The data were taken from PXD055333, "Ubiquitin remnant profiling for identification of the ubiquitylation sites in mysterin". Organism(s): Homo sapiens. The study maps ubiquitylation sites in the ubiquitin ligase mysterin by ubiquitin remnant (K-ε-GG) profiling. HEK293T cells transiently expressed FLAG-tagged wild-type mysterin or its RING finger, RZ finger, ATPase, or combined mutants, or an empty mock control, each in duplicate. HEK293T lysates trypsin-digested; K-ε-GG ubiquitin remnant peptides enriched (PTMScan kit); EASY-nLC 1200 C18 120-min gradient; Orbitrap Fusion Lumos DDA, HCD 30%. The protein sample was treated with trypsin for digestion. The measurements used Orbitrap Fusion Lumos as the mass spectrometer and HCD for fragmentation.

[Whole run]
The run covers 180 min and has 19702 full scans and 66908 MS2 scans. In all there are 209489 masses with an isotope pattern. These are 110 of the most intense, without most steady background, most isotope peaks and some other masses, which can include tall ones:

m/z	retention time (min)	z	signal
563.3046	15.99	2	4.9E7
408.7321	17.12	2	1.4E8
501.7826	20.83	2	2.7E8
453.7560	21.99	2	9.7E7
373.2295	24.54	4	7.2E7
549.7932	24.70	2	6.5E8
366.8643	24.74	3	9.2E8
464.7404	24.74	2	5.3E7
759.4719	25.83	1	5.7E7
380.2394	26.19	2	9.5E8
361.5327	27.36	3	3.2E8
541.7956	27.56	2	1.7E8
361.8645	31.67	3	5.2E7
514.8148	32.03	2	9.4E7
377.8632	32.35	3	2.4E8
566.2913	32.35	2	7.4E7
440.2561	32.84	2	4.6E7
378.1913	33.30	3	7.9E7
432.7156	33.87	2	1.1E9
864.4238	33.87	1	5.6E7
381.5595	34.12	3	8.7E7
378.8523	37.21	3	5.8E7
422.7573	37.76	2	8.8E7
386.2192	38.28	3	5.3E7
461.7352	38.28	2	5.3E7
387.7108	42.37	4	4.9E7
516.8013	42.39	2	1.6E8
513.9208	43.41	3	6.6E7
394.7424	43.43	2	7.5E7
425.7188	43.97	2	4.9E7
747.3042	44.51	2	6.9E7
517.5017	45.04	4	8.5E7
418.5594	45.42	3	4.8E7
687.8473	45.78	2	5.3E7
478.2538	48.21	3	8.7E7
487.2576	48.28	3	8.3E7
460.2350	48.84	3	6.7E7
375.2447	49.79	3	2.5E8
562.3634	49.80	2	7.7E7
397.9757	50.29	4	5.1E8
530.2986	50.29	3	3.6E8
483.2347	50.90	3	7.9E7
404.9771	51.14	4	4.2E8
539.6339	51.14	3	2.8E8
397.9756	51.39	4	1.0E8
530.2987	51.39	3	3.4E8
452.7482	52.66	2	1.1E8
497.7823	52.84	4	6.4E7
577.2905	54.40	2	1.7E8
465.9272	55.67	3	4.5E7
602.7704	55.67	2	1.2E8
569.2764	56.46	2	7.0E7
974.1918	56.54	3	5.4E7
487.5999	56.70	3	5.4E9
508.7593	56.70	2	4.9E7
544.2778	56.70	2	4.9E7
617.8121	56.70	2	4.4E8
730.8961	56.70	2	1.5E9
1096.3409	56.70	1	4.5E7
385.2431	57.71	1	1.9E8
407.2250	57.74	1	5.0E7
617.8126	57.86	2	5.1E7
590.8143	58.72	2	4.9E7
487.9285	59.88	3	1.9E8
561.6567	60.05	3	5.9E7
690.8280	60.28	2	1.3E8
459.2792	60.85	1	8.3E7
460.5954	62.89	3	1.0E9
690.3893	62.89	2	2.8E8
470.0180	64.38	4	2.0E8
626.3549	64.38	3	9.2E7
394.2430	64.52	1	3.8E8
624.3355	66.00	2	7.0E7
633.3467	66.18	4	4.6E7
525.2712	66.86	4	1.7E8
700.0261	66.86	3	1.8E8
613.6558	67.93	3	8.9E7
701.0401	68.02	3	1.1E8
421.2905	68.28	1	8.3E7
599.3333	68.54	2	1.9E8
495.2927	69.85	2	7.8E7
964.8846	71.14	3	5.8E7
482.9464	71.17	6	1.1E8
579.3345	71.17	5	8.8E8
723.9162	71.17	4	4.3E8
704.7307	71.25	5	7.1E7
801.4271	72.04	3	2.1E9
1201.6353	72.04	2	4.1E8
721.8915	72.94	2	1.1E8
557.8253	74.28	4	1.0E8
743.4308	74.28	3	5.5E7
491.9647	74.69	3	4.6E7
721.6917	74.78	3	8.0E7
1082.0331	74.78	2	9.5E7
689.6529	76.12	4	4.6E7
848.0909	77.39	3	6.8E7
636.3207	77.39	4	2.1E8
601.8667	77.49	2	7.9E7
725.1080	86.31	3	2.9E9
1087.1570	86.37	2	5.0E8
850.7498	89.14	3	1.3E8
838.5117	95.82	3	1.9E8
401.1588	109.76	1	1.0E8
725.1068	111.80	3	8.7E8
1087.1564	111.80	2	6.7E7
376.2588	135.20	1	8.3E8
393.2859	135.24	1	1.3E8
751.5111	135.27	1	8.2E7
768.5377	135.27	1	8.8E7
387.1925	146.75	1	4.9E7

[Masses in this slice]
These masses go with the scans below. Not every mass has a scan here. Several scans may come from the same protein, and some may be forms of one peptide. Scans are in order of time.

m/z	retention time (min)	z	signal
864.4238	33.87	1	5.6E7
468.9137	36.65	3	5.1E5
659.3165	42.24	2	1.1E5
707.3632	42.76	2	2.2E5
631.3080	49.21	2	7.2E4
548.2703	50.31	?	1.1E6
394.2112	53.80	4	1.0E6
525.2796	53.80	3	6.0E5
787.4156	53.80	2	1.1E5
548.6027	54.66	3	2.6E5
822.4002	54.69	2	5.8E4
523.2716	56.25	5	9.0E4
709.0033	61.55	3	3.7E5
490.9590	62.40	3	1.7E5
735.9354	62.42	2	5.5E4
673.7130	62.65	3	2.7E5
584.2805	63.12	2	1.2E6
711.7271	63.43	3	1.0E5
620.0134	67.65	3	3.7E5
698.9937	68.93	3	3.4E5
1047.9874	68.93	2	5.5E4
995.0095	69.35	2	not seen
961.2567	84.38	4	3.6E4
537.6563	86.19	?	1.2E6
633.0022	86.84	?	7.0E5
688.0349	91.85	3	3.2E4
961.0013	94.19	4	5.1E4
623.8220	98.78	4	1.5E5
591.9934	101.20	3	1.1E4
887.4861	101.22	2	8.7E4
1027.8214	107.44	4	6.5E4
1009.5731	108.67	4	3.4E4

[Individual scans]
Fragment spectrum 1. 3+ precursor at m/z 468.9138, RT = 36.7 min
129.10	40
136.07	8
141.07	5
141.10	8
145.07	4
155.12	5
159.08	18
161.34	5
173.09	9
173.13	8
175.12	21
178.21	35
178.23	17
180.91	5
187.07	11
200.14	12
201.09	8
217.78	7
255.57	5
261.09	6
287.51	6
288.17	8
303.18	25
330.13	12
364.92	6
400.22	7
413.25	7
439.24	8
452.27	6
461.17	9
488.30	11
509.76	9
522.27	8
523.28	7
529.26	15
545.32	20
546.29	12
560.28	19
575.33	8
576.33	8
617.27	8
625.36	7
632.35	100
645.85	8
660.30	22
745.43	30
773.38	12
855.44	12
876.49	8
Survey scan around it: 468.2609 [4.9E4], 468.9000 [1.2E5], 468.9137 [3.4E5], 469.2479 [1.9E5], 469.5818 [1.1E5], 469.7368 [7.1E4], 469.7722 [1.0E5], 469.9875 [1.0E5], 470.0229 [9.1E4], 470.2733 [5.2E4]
Best match: AKAEEMLSK(gg)QR (very high, 99%)
Peaks accounted for: 173.09: internal-AE-CO, 175.12: y1, 200.14: b2, 201.09: internal-AE, 261.09: internal-EM, 303.18: y2, 330.13: internal-AEE, 400.22: b4, 461.17: internal-AEEM, 529.26: b5, 545.32: y3, 632.35: y4, 660.30: b6, 745.43: y5, 773.38: b7

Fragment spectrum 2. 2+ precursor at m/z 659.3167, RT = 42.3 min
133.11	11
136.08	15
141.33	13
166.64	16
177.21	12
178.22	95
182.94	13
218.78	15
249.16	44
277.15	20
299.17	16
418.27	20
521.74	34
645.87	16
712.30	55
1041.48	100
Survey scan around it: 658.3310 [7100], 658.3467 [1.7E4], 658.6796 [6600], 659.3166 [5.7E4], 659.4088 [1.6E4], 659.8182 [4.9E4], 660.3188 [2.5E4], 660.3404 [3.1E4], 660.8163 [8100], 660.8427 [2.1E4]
Best match: YISK(gg)YEMNR (high, 90%)
Peaks accounted for: 136.08: Imm-Y, 249.16: a2, 277.15: b2, 712.30: y5, 1041.48: y7

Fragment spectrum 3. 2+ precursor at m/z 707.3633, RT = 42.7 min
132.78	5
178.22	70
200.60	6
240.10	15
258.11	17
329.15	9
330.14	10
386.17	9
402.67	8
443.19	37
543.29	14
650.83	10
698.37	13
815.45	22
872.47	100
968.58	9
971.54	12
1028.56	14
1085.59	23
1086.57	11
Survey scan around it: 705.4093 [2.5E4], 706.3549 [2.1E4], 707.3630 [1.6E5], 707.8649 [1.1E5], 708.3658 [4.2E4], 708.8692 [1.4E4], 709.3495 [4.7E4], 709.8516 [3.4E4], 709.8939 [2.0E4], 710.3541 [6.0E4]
Best match: (ac)-ASGAGGVGGGGGGK(gg)IR (high, 90%)
Peaks accounted for: 240.10: b3-H2O, 258.11: b3, 329.15: b4, 386.17: b5, 443.19: b6, 543.29: y12^2+, 698.37: precursor-H2O^2+, 815.45: y8, 872.47: y9, 971.54: y10, 1028.56: y11, 1085.59: y12

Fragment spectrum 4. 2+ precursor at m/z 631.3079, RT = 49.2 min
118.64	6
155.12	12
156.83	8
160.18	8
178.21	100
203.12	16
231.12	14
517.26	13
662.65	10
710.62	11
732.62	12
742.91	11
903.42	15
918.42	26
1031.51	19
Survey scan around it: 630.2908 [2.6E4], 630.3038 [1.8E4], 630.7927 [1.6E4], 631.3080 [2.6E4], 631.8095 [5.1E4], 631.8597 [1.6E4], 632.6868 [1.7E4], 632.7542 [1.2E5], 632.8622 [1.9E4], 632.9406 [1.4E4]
Best match: VMLGETNPADSK (high, 90%)
Peaks accounted for: 203.12: a2, 231.12: b2, 517.26: y5, 918.42: y9, 1031.51: y10

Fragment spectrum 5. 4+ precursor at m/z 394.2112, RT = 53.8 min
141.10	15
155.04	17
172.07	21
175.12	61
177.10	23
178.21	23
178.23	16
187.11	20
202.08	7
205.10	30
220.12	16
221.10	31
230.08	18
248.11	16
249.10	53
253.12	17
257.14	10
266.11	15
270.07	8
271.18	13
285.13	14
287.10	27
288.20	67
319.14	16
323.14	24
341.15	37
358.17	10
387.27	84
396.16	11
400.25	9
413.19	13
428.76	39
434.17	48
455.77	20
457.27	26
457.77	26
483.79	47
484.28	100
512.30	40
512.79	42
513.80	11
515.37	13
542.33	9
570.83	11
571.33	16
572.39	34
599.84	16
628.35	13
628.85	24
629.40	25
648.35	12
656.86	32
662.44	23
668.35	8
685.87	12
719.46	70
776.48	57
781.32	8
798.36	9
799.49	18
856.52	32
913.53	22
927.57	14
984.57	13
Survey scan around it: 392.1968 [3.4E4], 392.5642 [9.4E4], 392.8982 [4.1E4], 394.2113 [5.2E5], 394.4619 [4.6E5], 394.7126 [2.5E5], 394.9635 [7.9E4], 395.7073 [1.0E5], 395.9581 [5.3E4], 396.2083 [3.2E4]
Best match: FGNDVQHFK(gg)VLR (very high, 99%)
Peaks accounted for: 175.12: y1, 177.10: a2, 205.10: b2, 271.18: y2-NH3, 287.10: internal-GND, 288.20: y2, 319.14: b3, 387.27: y3, 413.19: internal-QHF, 434.17: b4, 457.27: y6^2+, 457.77: y6^2+ iso1, 512.79: y7-NH3^2+, 570.83: y8^2+, 628.35: y9^2+, 629.40: y4, 776.48: y5, 781.32: b7-NH3, 798.36: b7, 913.53: y6

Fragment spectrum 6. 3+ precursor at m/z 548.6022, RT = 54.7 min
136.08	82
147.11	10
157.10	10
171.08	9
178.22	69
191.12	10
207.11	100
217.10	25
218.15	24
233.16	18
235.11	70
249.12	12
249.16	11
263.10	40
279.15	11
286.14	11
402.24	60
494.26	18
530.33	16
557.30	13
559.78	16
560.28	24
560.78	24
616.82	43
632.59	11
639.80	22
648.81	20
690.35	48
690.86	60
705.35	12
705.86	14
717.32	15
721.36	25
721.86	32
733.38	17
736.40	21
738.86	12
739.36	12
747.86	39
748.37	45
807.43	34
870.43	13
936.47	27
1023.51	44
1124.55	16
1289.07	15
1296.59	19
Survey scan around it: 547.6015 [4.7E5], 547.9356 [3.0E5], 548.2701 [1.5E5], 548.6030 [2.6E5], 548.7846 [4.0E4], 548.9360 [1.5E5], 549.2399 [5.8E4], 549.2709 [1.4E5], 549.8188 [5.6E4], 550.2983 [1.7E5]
Best match: AYLGDTSEAK(gg)EFAK (very high, 99%)
Peaks accounted for: 136.08: Imm-Y, 147.11: y1, 207.11: a2, 217.10: b2-H2O, 218.15: y2, 235.11: b2, 286.14: internal-LGD, 494.26: y4, 639.80: y11-H2O^2+, 648.81: y11^2+, 705.35: y12^2+, 705.86: y12^2+ iso1, 736.40: y5, 807.43: y6, 936.47: y7, 1023.51: y8, 1124.55: y9, 1296.59: y11

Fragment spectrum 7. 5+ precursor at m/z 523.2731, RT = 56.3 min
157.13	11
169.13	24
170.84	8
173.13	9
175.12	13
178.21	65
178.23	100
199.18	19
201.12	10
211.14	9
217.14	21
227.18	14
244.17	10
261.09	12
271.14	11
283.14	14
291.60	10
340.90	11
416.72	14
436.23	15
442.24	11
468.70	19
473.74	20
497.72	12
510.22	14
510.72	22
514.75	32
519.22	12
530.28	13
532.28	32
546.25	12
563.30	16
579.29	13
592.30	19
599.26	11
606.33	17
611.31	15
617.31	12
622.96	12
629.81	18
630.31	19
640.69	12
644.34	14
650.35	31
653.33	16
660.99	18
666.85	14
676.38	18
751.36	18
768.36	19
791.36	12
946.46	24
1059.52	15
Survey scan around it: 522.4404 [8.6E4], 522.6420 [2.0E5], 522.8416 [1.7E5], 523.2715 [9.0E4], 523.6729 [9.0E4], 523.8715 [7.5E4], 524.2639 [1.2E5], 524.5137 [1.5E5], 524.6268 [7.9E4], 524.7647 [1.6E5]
Best match: unidentified

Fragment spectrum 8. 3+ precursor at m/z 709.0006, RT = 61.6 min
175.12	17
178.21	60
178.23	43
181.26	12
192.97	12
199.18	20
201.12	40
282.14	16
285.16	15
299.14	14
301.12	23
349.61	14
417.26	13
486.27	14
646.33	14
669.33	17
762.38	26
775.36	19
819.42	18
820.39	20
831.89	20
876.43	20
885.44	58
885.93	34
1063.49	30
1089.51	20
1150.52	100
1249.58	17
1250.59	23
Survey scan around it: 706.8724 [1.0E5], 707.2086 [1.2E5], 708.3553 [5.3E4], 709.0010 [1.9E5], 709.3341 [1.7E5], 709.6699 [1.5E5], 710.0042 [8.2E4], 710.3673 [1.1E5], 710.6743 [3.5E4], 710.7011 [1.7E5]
Best match: EVAYLGNEVSDEEC(cam)LK(gg)R (very high, 99%)
Peaks accounted for: 175.12: y1, 201.12: a2, 282.14: b3-H2O, 285.16: internal-LGN, 301.12: internal-GNE, 417.26: y2, 775.36: y12^2+, 819.42: y5, 831.89: y13^2+, 1063.49: y7, 1150.52: y8, 1249.58: y9, 1250.59: y9 iso1

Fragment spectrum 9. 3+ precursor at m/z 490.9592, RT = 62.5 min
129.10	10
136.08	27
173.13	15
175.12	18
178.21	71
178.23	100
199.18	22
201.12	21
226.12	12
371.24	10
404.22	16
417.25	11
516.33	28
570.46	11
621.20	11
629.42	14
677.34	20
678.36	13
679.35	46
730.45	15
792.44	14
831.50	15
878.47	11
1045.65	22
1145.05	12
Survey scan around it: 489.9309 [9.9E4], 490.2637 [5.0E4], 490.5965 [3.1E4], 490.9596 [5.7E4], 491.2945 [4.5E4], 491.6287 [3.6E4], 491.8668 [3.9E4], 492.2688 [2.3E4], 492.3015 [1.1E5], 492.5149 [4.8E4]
Best match: LSPQTLTTIVK(gg)R (very high, 99%)
Peaks accounted for: 173.13: a2, 175.12: y1, 201.12: b2, 417.25: y2, 516.33: y3, 629.42: y4, 730.45: y5, 831.50: y6, 1045.65: y8
Probable second peptide in the scan: HGGSLGLGLAAMGTAR (3+), giving 404.22: y4, 677.34: y7, 679.35: b8, 792.44: b9

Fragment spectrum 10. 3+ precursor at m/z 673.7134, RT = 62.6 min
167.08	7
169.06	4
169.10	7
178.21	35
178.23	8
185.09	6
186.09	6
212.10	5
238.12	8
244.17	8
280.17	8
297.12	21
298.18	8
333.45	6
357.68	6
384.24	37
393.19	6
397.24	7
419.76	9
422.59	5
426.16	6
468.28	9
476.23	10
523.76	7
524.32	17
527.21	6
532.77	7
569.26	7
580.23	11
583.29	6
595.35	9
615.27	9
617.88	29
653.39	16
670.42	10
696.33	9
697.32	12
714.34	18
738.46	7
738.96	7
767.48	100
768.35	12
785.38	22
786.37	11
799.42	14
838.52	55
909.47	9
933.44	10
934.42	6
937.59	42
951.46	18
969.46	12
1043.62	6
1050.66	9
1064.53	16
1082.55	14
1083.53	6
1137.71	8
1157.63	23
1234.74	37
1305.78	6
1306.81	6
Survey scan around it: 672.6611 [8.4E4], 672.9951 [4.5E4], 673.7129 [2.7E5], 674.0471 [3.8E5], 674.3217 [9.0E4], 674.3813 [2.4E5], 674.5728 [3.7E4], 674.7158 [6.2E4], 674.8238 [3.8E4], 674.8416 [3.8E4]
Best match: QGQETAVAPSLVAPALNKPK (very high, 99%)
Peaks accounted for: 167.08: internal-PS-H2O, 169.06: b2-NH3, 169.10: internal-AP, 185.09: internal-PS, 186.09: b2, 244.17: y2, 280.17: internal-PSL-H2O, 297.12: b3-NH3, 298.18: internal-PSL, 384.24: y7^2+, 397.24: internal-PSLV, 419.76: y8^2+, 426.16: b4-NH3, 468.28: internal-PSLVA, 524.32: internal-PALNK, 527.21: b5-NH3, 615.27: b6, 617.88: y12^2+, 653.39: y13^2+, 670.42: y6, 696.33: b7-H2O, 697.32: b7-NH3, 714.34: b7, 738.46: y15^2+, 738.96: y15^2+ iso1, 767.48: y7, 768.35: b8-NH3, 785.38: b8, 838.52: y8, 937.59: y9, 951.46: b10-H2O, 969.46: b10, 1050.66: y10, 1064.53: b11-H2O, 1082.55: b11, 1137.71: y11, 1234.74: y12, 1305.78: y13

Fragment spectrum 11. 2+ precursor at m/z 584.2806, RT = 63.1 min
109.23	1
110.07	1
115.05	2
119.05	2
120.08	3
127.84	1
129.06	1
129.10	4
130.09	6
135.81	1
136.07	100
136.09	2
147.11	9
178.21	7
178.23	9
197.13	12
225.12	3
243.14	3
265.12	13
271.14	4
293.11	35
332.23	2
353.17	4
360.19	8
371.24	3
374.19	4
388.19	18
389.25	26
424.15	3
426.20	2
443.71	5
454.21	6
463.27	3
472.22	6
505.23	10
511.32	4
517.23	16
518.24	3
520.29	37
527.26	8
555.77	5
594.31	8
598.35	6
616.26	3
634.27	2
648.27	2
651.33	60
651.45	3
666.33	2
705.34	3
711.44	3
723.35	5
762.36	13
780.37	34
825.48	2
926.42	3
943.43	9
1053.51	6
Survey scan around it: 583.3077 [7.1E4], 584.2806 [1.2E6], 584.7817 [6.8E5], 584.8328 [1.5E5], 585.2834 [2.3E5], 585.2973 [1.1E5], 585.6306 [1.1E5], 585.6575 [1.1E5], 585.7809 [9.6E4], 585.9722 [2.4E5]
Best match: (pyro)-QLYEMMK(gg)K (very high, 99%)
Peaks accounted for: 129.10: y1-H2O, 130.09: y1-NH3, 136.07: Imm-Y, 147.11: y1, 197.13: a2, 225.12: b2, 265.12: internal-YE-CO, 293.11: internal-YE, 360.19: a3, 371.24: y2-H2O, 374.19: internal-MK(gg), 388.19: b3, 389.25: y2, 424.15: internal-YEM, 472.22: y6^2+, 505.23: internal-MMK(gg), 517.23: b4, 520.29: y3, 648.27: b5, 651.33: y4, 762.36: y5-H2O, 780.37: y5, 943.43: y6

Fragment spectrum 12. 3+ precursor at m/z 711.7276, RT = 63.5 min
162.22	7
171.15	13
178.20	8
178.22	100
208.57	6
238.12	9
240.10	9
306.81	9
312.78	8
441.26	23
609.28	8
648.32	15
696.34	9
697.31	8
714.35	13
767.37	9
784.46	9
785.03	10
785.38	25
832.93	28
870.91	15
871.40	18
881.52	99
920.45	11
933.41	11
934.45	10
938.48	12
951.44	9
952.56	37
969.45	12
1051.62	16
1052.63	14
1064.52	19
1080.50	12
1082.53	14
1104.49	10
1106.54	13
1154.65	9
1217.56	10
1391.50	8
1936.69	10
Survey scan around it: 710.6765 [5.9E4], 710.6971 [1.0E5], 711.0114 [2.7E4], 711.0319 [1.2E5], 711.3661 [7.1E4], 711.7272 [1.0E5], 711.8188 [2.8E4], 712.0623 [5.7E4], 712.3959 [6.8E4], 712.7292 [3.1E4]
Against scan 10, this peptide measures about 114.04 Da heavier. Recurring here: scan 10's b7, b8, b10 and b11. Shifted by that mass, divided by the ion's charge: scan 10's y6 to 784.46, y7 to 881.52, y7^2+ to 441.26, y8 to 952.56, y9 to 1051.62.
Best match: QGQETAVAPSLVAPALNK(gg)PK (low, 60%) or QGQETAVAPSLVAPALNKPK(gg) (very low, 30%)
Positional isomers that this scan does not fully resolve.
Peaks accounted for (best match): 441.26: y7^2+, 696.34: b7-H2O, 697.31: b7-NH3, 714.35: b7, 767.37: b8-H2O, 784.46: y6, 785.38: b8, 881.52: y7, 951.44: b10-H2O, 952.56: y8, 969.45: b10, 1051.62: y9, 1064.52: b11-H2O, 1082.53: b11

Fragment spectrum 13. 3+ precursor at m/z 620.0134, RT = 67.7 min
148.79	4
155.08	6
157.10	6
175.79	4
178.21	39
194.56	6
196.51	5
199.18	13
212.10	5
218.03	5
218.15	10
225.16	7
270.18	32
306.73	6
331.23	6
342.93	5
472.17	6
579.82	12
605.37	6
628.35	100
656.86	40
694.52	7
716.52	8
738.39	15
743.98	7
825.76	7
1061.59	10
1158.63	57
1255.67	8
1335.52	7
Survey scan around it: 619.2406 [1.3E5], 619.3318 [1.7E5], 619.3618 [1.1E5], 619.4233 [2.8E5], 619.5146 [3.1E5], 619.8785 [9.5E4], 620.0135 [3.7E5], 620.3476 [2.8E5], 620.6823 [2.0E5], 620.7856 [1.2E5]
Best match: GVLLYGPPGC(cam)GK(gg)TLIAK (high, 95%)
Peaks accounted for: 155.08: internal-GP, 157.10: b2, 218.15: y2, 270.18: b3, 331.23: y3, 579.82: y10^2+, 628.35: y11^2+, 656.86: y12^2+, 738.39: y13^2+, 1061.59: y9, 1158.63: y10, 1255.67: y11

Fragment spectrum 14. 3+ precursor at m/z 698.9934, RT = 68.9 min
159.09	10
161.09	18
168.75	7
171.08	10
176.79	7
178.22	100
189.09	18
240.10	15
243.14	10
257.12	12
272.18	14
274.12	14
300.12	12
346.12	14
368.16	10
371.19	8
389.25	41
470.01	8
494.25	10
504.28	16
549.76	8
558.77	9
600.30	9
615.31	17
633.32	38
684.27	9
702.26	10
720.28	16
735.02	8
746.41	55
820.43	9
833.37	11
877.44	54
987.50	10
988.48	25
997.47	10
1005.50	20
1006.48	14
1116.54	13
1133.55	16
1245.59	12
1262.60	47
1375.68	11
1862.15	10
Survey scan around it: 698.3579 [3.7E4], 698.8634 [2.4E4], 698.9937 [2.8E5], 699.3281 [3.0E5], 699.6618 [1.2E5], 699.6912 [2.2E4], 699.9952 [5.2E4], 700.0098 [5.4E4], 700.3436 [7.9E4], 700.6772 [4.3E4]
Best match: TSEESWIEQQMLEDK(gg)K (very high, 99%)
Peaks accounted for: 159.09: Imm-W, 161.09: a2, 171.08: b2-H2O, 189.09: b2, 257.12: internal-QQ, 274.12: internal-SW, 300.12: b3-H2O, 346.12: internal-SEE, 371.19: internal-IEQ, 389.25: y2, 494.25: y7-H2O^2+, 504.28: y3, 558.77: y8-NH3^2+, 600.30: internal-LEDK(gg), 615.31: y4-H2O, 633.32: y4, 702.26: b6-H2O, 720.28: b6, 746.41: y5, 833.37: b7, 877.44: y6, 987.50: y7-H2O, 988.48: y7-NH3, 997.47: y15^2+, 1005.50: y7, 1116.54: y8-NH3, 1133.55: y8, 1245.59: y9-NH3, 1262.60: y9, 1375.68: y10

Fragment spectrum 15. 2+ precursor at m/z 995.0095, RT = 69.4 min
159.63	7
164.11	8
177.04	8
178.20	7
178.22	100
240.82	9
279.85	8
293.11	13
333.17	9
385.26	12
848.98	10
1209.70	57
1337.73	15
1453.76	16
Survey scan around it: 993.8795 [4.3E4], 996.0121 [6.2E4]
Best match: YEIMDGAPVK(gg)GESIPIR (high, 90%)
Peaks accounted for: 293.11: b2, 385.26: y3, 1209.70: y10, 1337.73: y12

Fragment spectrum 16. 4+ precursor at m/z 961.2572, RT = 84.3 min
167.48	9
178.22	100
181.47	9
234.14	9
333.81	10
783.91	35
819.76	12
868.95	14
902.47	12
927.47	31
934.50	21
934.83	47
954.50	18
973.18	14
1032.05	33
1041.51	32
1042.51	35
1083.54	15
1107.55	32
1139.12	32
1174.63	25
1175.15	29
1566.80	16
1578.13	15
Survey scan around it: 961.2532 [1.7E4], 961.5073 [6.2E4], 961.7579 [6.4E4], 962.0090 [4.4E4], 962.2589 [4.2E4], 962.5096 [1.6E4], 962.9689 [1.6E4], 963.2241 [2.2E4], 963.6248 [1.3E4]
Best match: NIHYNSVVNPNK(gg)ATIGVGLGLPSFKPGFAEQSLMK (low, 60%)
Peaks accounted for: 783.91: y14^2+, 868.95: y16^2+, 927.47: b8, 934.50: y26^3+, 934.83: y26^3+ iso1, 1032.05: y20^2+, 1041.51: b9, 1042.51: b9 iso1, 1107.55: y10, 1139.12: y22^2+, 1174.63: y23^2+, 1566.80: y14

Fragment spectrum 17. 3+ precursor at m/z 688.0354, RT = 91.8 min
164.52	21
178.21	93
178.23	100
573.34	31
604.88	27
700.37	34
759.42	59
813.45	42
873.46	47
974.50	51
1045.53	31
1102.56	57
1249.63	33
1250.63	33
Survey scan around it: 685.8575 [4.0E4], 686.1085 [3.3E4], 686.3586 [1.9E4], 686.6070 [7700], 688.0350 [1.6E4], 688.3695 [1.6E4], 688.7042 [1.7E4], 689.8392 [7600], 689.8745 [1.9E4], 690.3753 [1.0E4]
Best match: C(cam)KGQLLIFGATNWDLIGR (high, 90%)
Peaks accounted for: 573.34: y5, 700.37: b6, 759.42: y6, 873.46: y7, 974.50: y8, 1045.53: y9, 1102.56: y10, 1249.63: y11, 1250.63: y11 iso1

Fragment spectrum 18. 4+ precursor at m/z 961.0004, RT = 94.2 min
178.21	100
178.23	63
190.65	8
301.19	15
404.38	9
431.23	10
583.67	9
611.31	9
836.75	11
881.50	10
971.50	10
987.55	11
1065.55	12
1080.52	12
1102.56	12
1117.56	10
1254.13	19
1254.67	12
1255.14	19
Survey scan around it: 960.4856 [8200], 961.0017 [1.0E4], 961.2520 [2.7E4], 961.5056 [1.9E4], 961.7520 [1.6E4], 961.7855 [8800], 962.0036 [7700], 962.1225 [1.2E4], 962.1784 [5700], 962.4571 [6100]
Best match: K(gg)PAFNLSAFGTLSPSLGNSSILKTSQLGDSPFYPGK (low, 40%) or KPAFNLSAFGTLSPSLGNSSILK(gg)TSQLGDSPFYPGK (very low, 20%)
Positional isomers that this scan does not fully resolve.
Peaks accounted for (best match): 301.19: y3, 611.31: y5, 1080.52: y10, 1102.56: b21^2+

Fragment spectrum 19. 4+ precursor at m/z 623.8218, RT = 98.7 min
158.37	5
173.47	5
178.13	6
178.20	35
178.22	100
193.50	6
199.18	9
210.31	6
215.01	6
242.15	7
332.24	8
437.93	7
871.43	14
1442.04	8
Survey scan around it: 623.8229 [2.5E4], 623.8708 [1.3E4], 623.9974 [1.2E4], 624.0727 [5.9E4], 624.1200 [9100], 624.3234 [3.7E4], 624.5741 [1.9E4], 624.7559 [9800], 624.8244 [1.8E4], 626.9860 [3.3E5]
Best match: unknown

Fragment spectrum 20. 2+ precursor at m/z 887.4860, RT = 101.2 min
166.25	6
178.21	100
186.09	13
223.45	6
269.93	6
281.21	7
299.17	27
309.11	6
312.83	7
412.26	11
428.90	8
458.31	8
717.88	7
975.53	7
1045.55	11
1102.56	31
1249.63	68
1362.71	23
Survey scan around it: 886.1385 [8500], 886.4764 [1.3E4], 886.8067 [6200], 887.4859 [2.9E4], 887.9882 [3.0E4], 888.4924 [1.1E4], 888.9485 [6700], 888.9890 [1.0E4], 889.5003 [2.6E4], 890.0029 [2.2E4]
Relative to scan 17, this peptide measures about 288.13 Da lighter. Shared peaks include that scan's y9, y10 and y11.
Best match: GQLLIFGATNWDLIGR (high, 90%)
Peaks accounted for: 186.09: b2, 299.17: b3, 412.26: b4, 458.31: y4, 1045.55: y9, 1102.56: y10, 1249.63: y11, 1362.71: y12

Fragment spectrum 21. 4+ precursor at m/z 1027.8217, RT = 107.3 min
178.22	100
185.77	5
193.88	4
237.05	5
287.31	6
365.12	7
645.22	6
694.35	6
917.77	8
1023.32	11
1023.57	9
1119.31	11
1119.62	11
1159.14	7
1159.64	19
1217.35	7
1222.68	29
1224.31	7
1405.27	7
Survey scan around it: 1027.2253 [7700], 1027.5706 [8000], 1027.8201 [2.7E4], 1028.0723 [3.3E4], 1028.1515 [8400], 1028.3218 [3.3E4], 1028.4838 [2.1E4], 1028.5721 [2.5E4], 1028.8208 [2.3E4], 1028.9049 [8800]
Best match: not identified

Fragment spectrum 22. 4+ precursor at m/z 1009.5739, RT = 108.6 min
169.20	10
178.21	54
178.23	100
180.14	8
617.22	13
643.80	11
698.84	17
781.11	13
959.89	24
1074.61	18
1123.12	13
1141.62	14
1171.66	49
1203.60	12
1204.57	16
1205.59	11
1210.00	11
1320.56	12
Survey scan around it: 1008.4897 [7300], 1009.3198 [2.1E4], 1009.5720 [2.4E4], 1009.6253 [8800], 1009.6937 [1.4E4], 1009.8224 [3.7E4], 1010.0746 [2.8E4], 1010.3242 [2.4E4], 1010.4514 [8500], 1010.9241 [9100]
Best match: unassigned

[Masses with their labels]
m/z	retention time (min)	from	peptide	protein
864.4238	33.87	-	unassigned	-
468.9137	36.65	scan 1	AKAEEMLSK(gg)QR	GRB2
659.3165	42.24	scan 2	YISK(gg)YEMNR	C3 of Bos taurus, a contaminant
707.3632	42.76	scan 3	(ac)-ASGAGGVGGGGGGK(gg)IR	NUP153
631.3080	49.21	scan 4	VMLGETNPADSK	-
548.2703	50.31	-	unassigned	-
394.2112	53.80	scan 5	FGNDVQHFK(gg)VLR	GRB2
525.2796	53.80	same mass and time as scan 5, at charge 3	FGNDVQHFK(gg)VLR	GRB2
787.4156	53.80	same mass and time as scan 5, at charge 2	FGNDVQHFK(gg)VLR	GRB2
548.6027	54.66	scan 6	AYLGDTSEAK(gg)EFAK	GIGYF2
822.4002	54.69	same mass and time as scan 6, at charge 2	AYLGDTSEAK(gg)EFAK	GIGYF2
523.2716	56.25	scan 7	unassigned	-
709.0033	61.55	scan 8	EVAYLGNEVSDEEC(cam)LK(gg)R	CMAS
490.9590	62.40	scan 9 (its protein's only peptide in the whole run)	LSPQTLTTIVK(gg)R	GCA (rests on one peptide)
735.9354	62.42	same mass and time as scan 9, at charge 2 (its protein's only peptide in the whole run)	LSPQTLTTIVK(gg)R	GCA (rests on one peptide)
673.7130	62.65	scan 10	QGQETAVAPSLVAPALNKPK	MAPRE1
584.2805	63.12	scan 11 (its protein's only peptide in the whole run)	(pyro)-QLYEMMK(gg)K	GK5 (rests on one peptide)
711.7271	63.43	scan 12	QGQETAVAPSLVAPALNK(gg)PK (site uncertain)	MAPRE1
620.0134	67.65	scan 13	GVLLYGPPGC(cam)GK(gg)TLIAK	ATAD1
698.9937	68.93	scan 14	TSEESWIEQQMLEDK(gg)K	OTUD5
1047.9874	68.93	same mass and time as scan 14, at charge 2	TSEESWIEQQMLEDK(gg)K	OTUD5
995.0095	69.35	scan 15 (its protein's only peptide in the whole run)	YEIMDGAPVK(gg)GESIPIR	VPS26A (rests on one peptide)
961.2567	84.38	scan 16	NIHYNSVVNPNK(gg)ATIGVGLGLPSFKPGFAEQSLMK (uncertain)	OTUD5, if the peptide is right
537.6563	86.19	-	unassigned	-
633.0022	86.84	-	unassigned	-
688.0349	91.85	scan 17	C(cam)KGQLLIFGATNWDLIGR	RCC2
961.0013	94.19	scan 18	K(gg)PAFNLSAFGTLSPSLGNSSILKTSQLGDSPFYPGK (only a guess)	NUP153, if the peptide is right
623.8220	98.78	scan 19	unassigned	-
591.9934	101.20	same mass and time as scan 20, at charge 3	GQLLIFGATNWDLIGR	RCC2
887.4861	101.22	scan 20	GQLLIFGATNWDLIGR	RCC2
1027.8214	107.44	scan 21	unassigned	-
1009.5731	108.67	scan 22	unassigned	-

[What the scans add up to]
- Scans 1 and 5: 2 peptides of Growth factor receptor-bound protein 2 (GRB2, P62993). These scans cover residues 68-78 and 101-112 of its 217 residues.
- Scans 17 and 20: 2 peptides of Protein RCC2 (RCC2, Q9P258). These scans cover residues 102-119 of its 522 residues.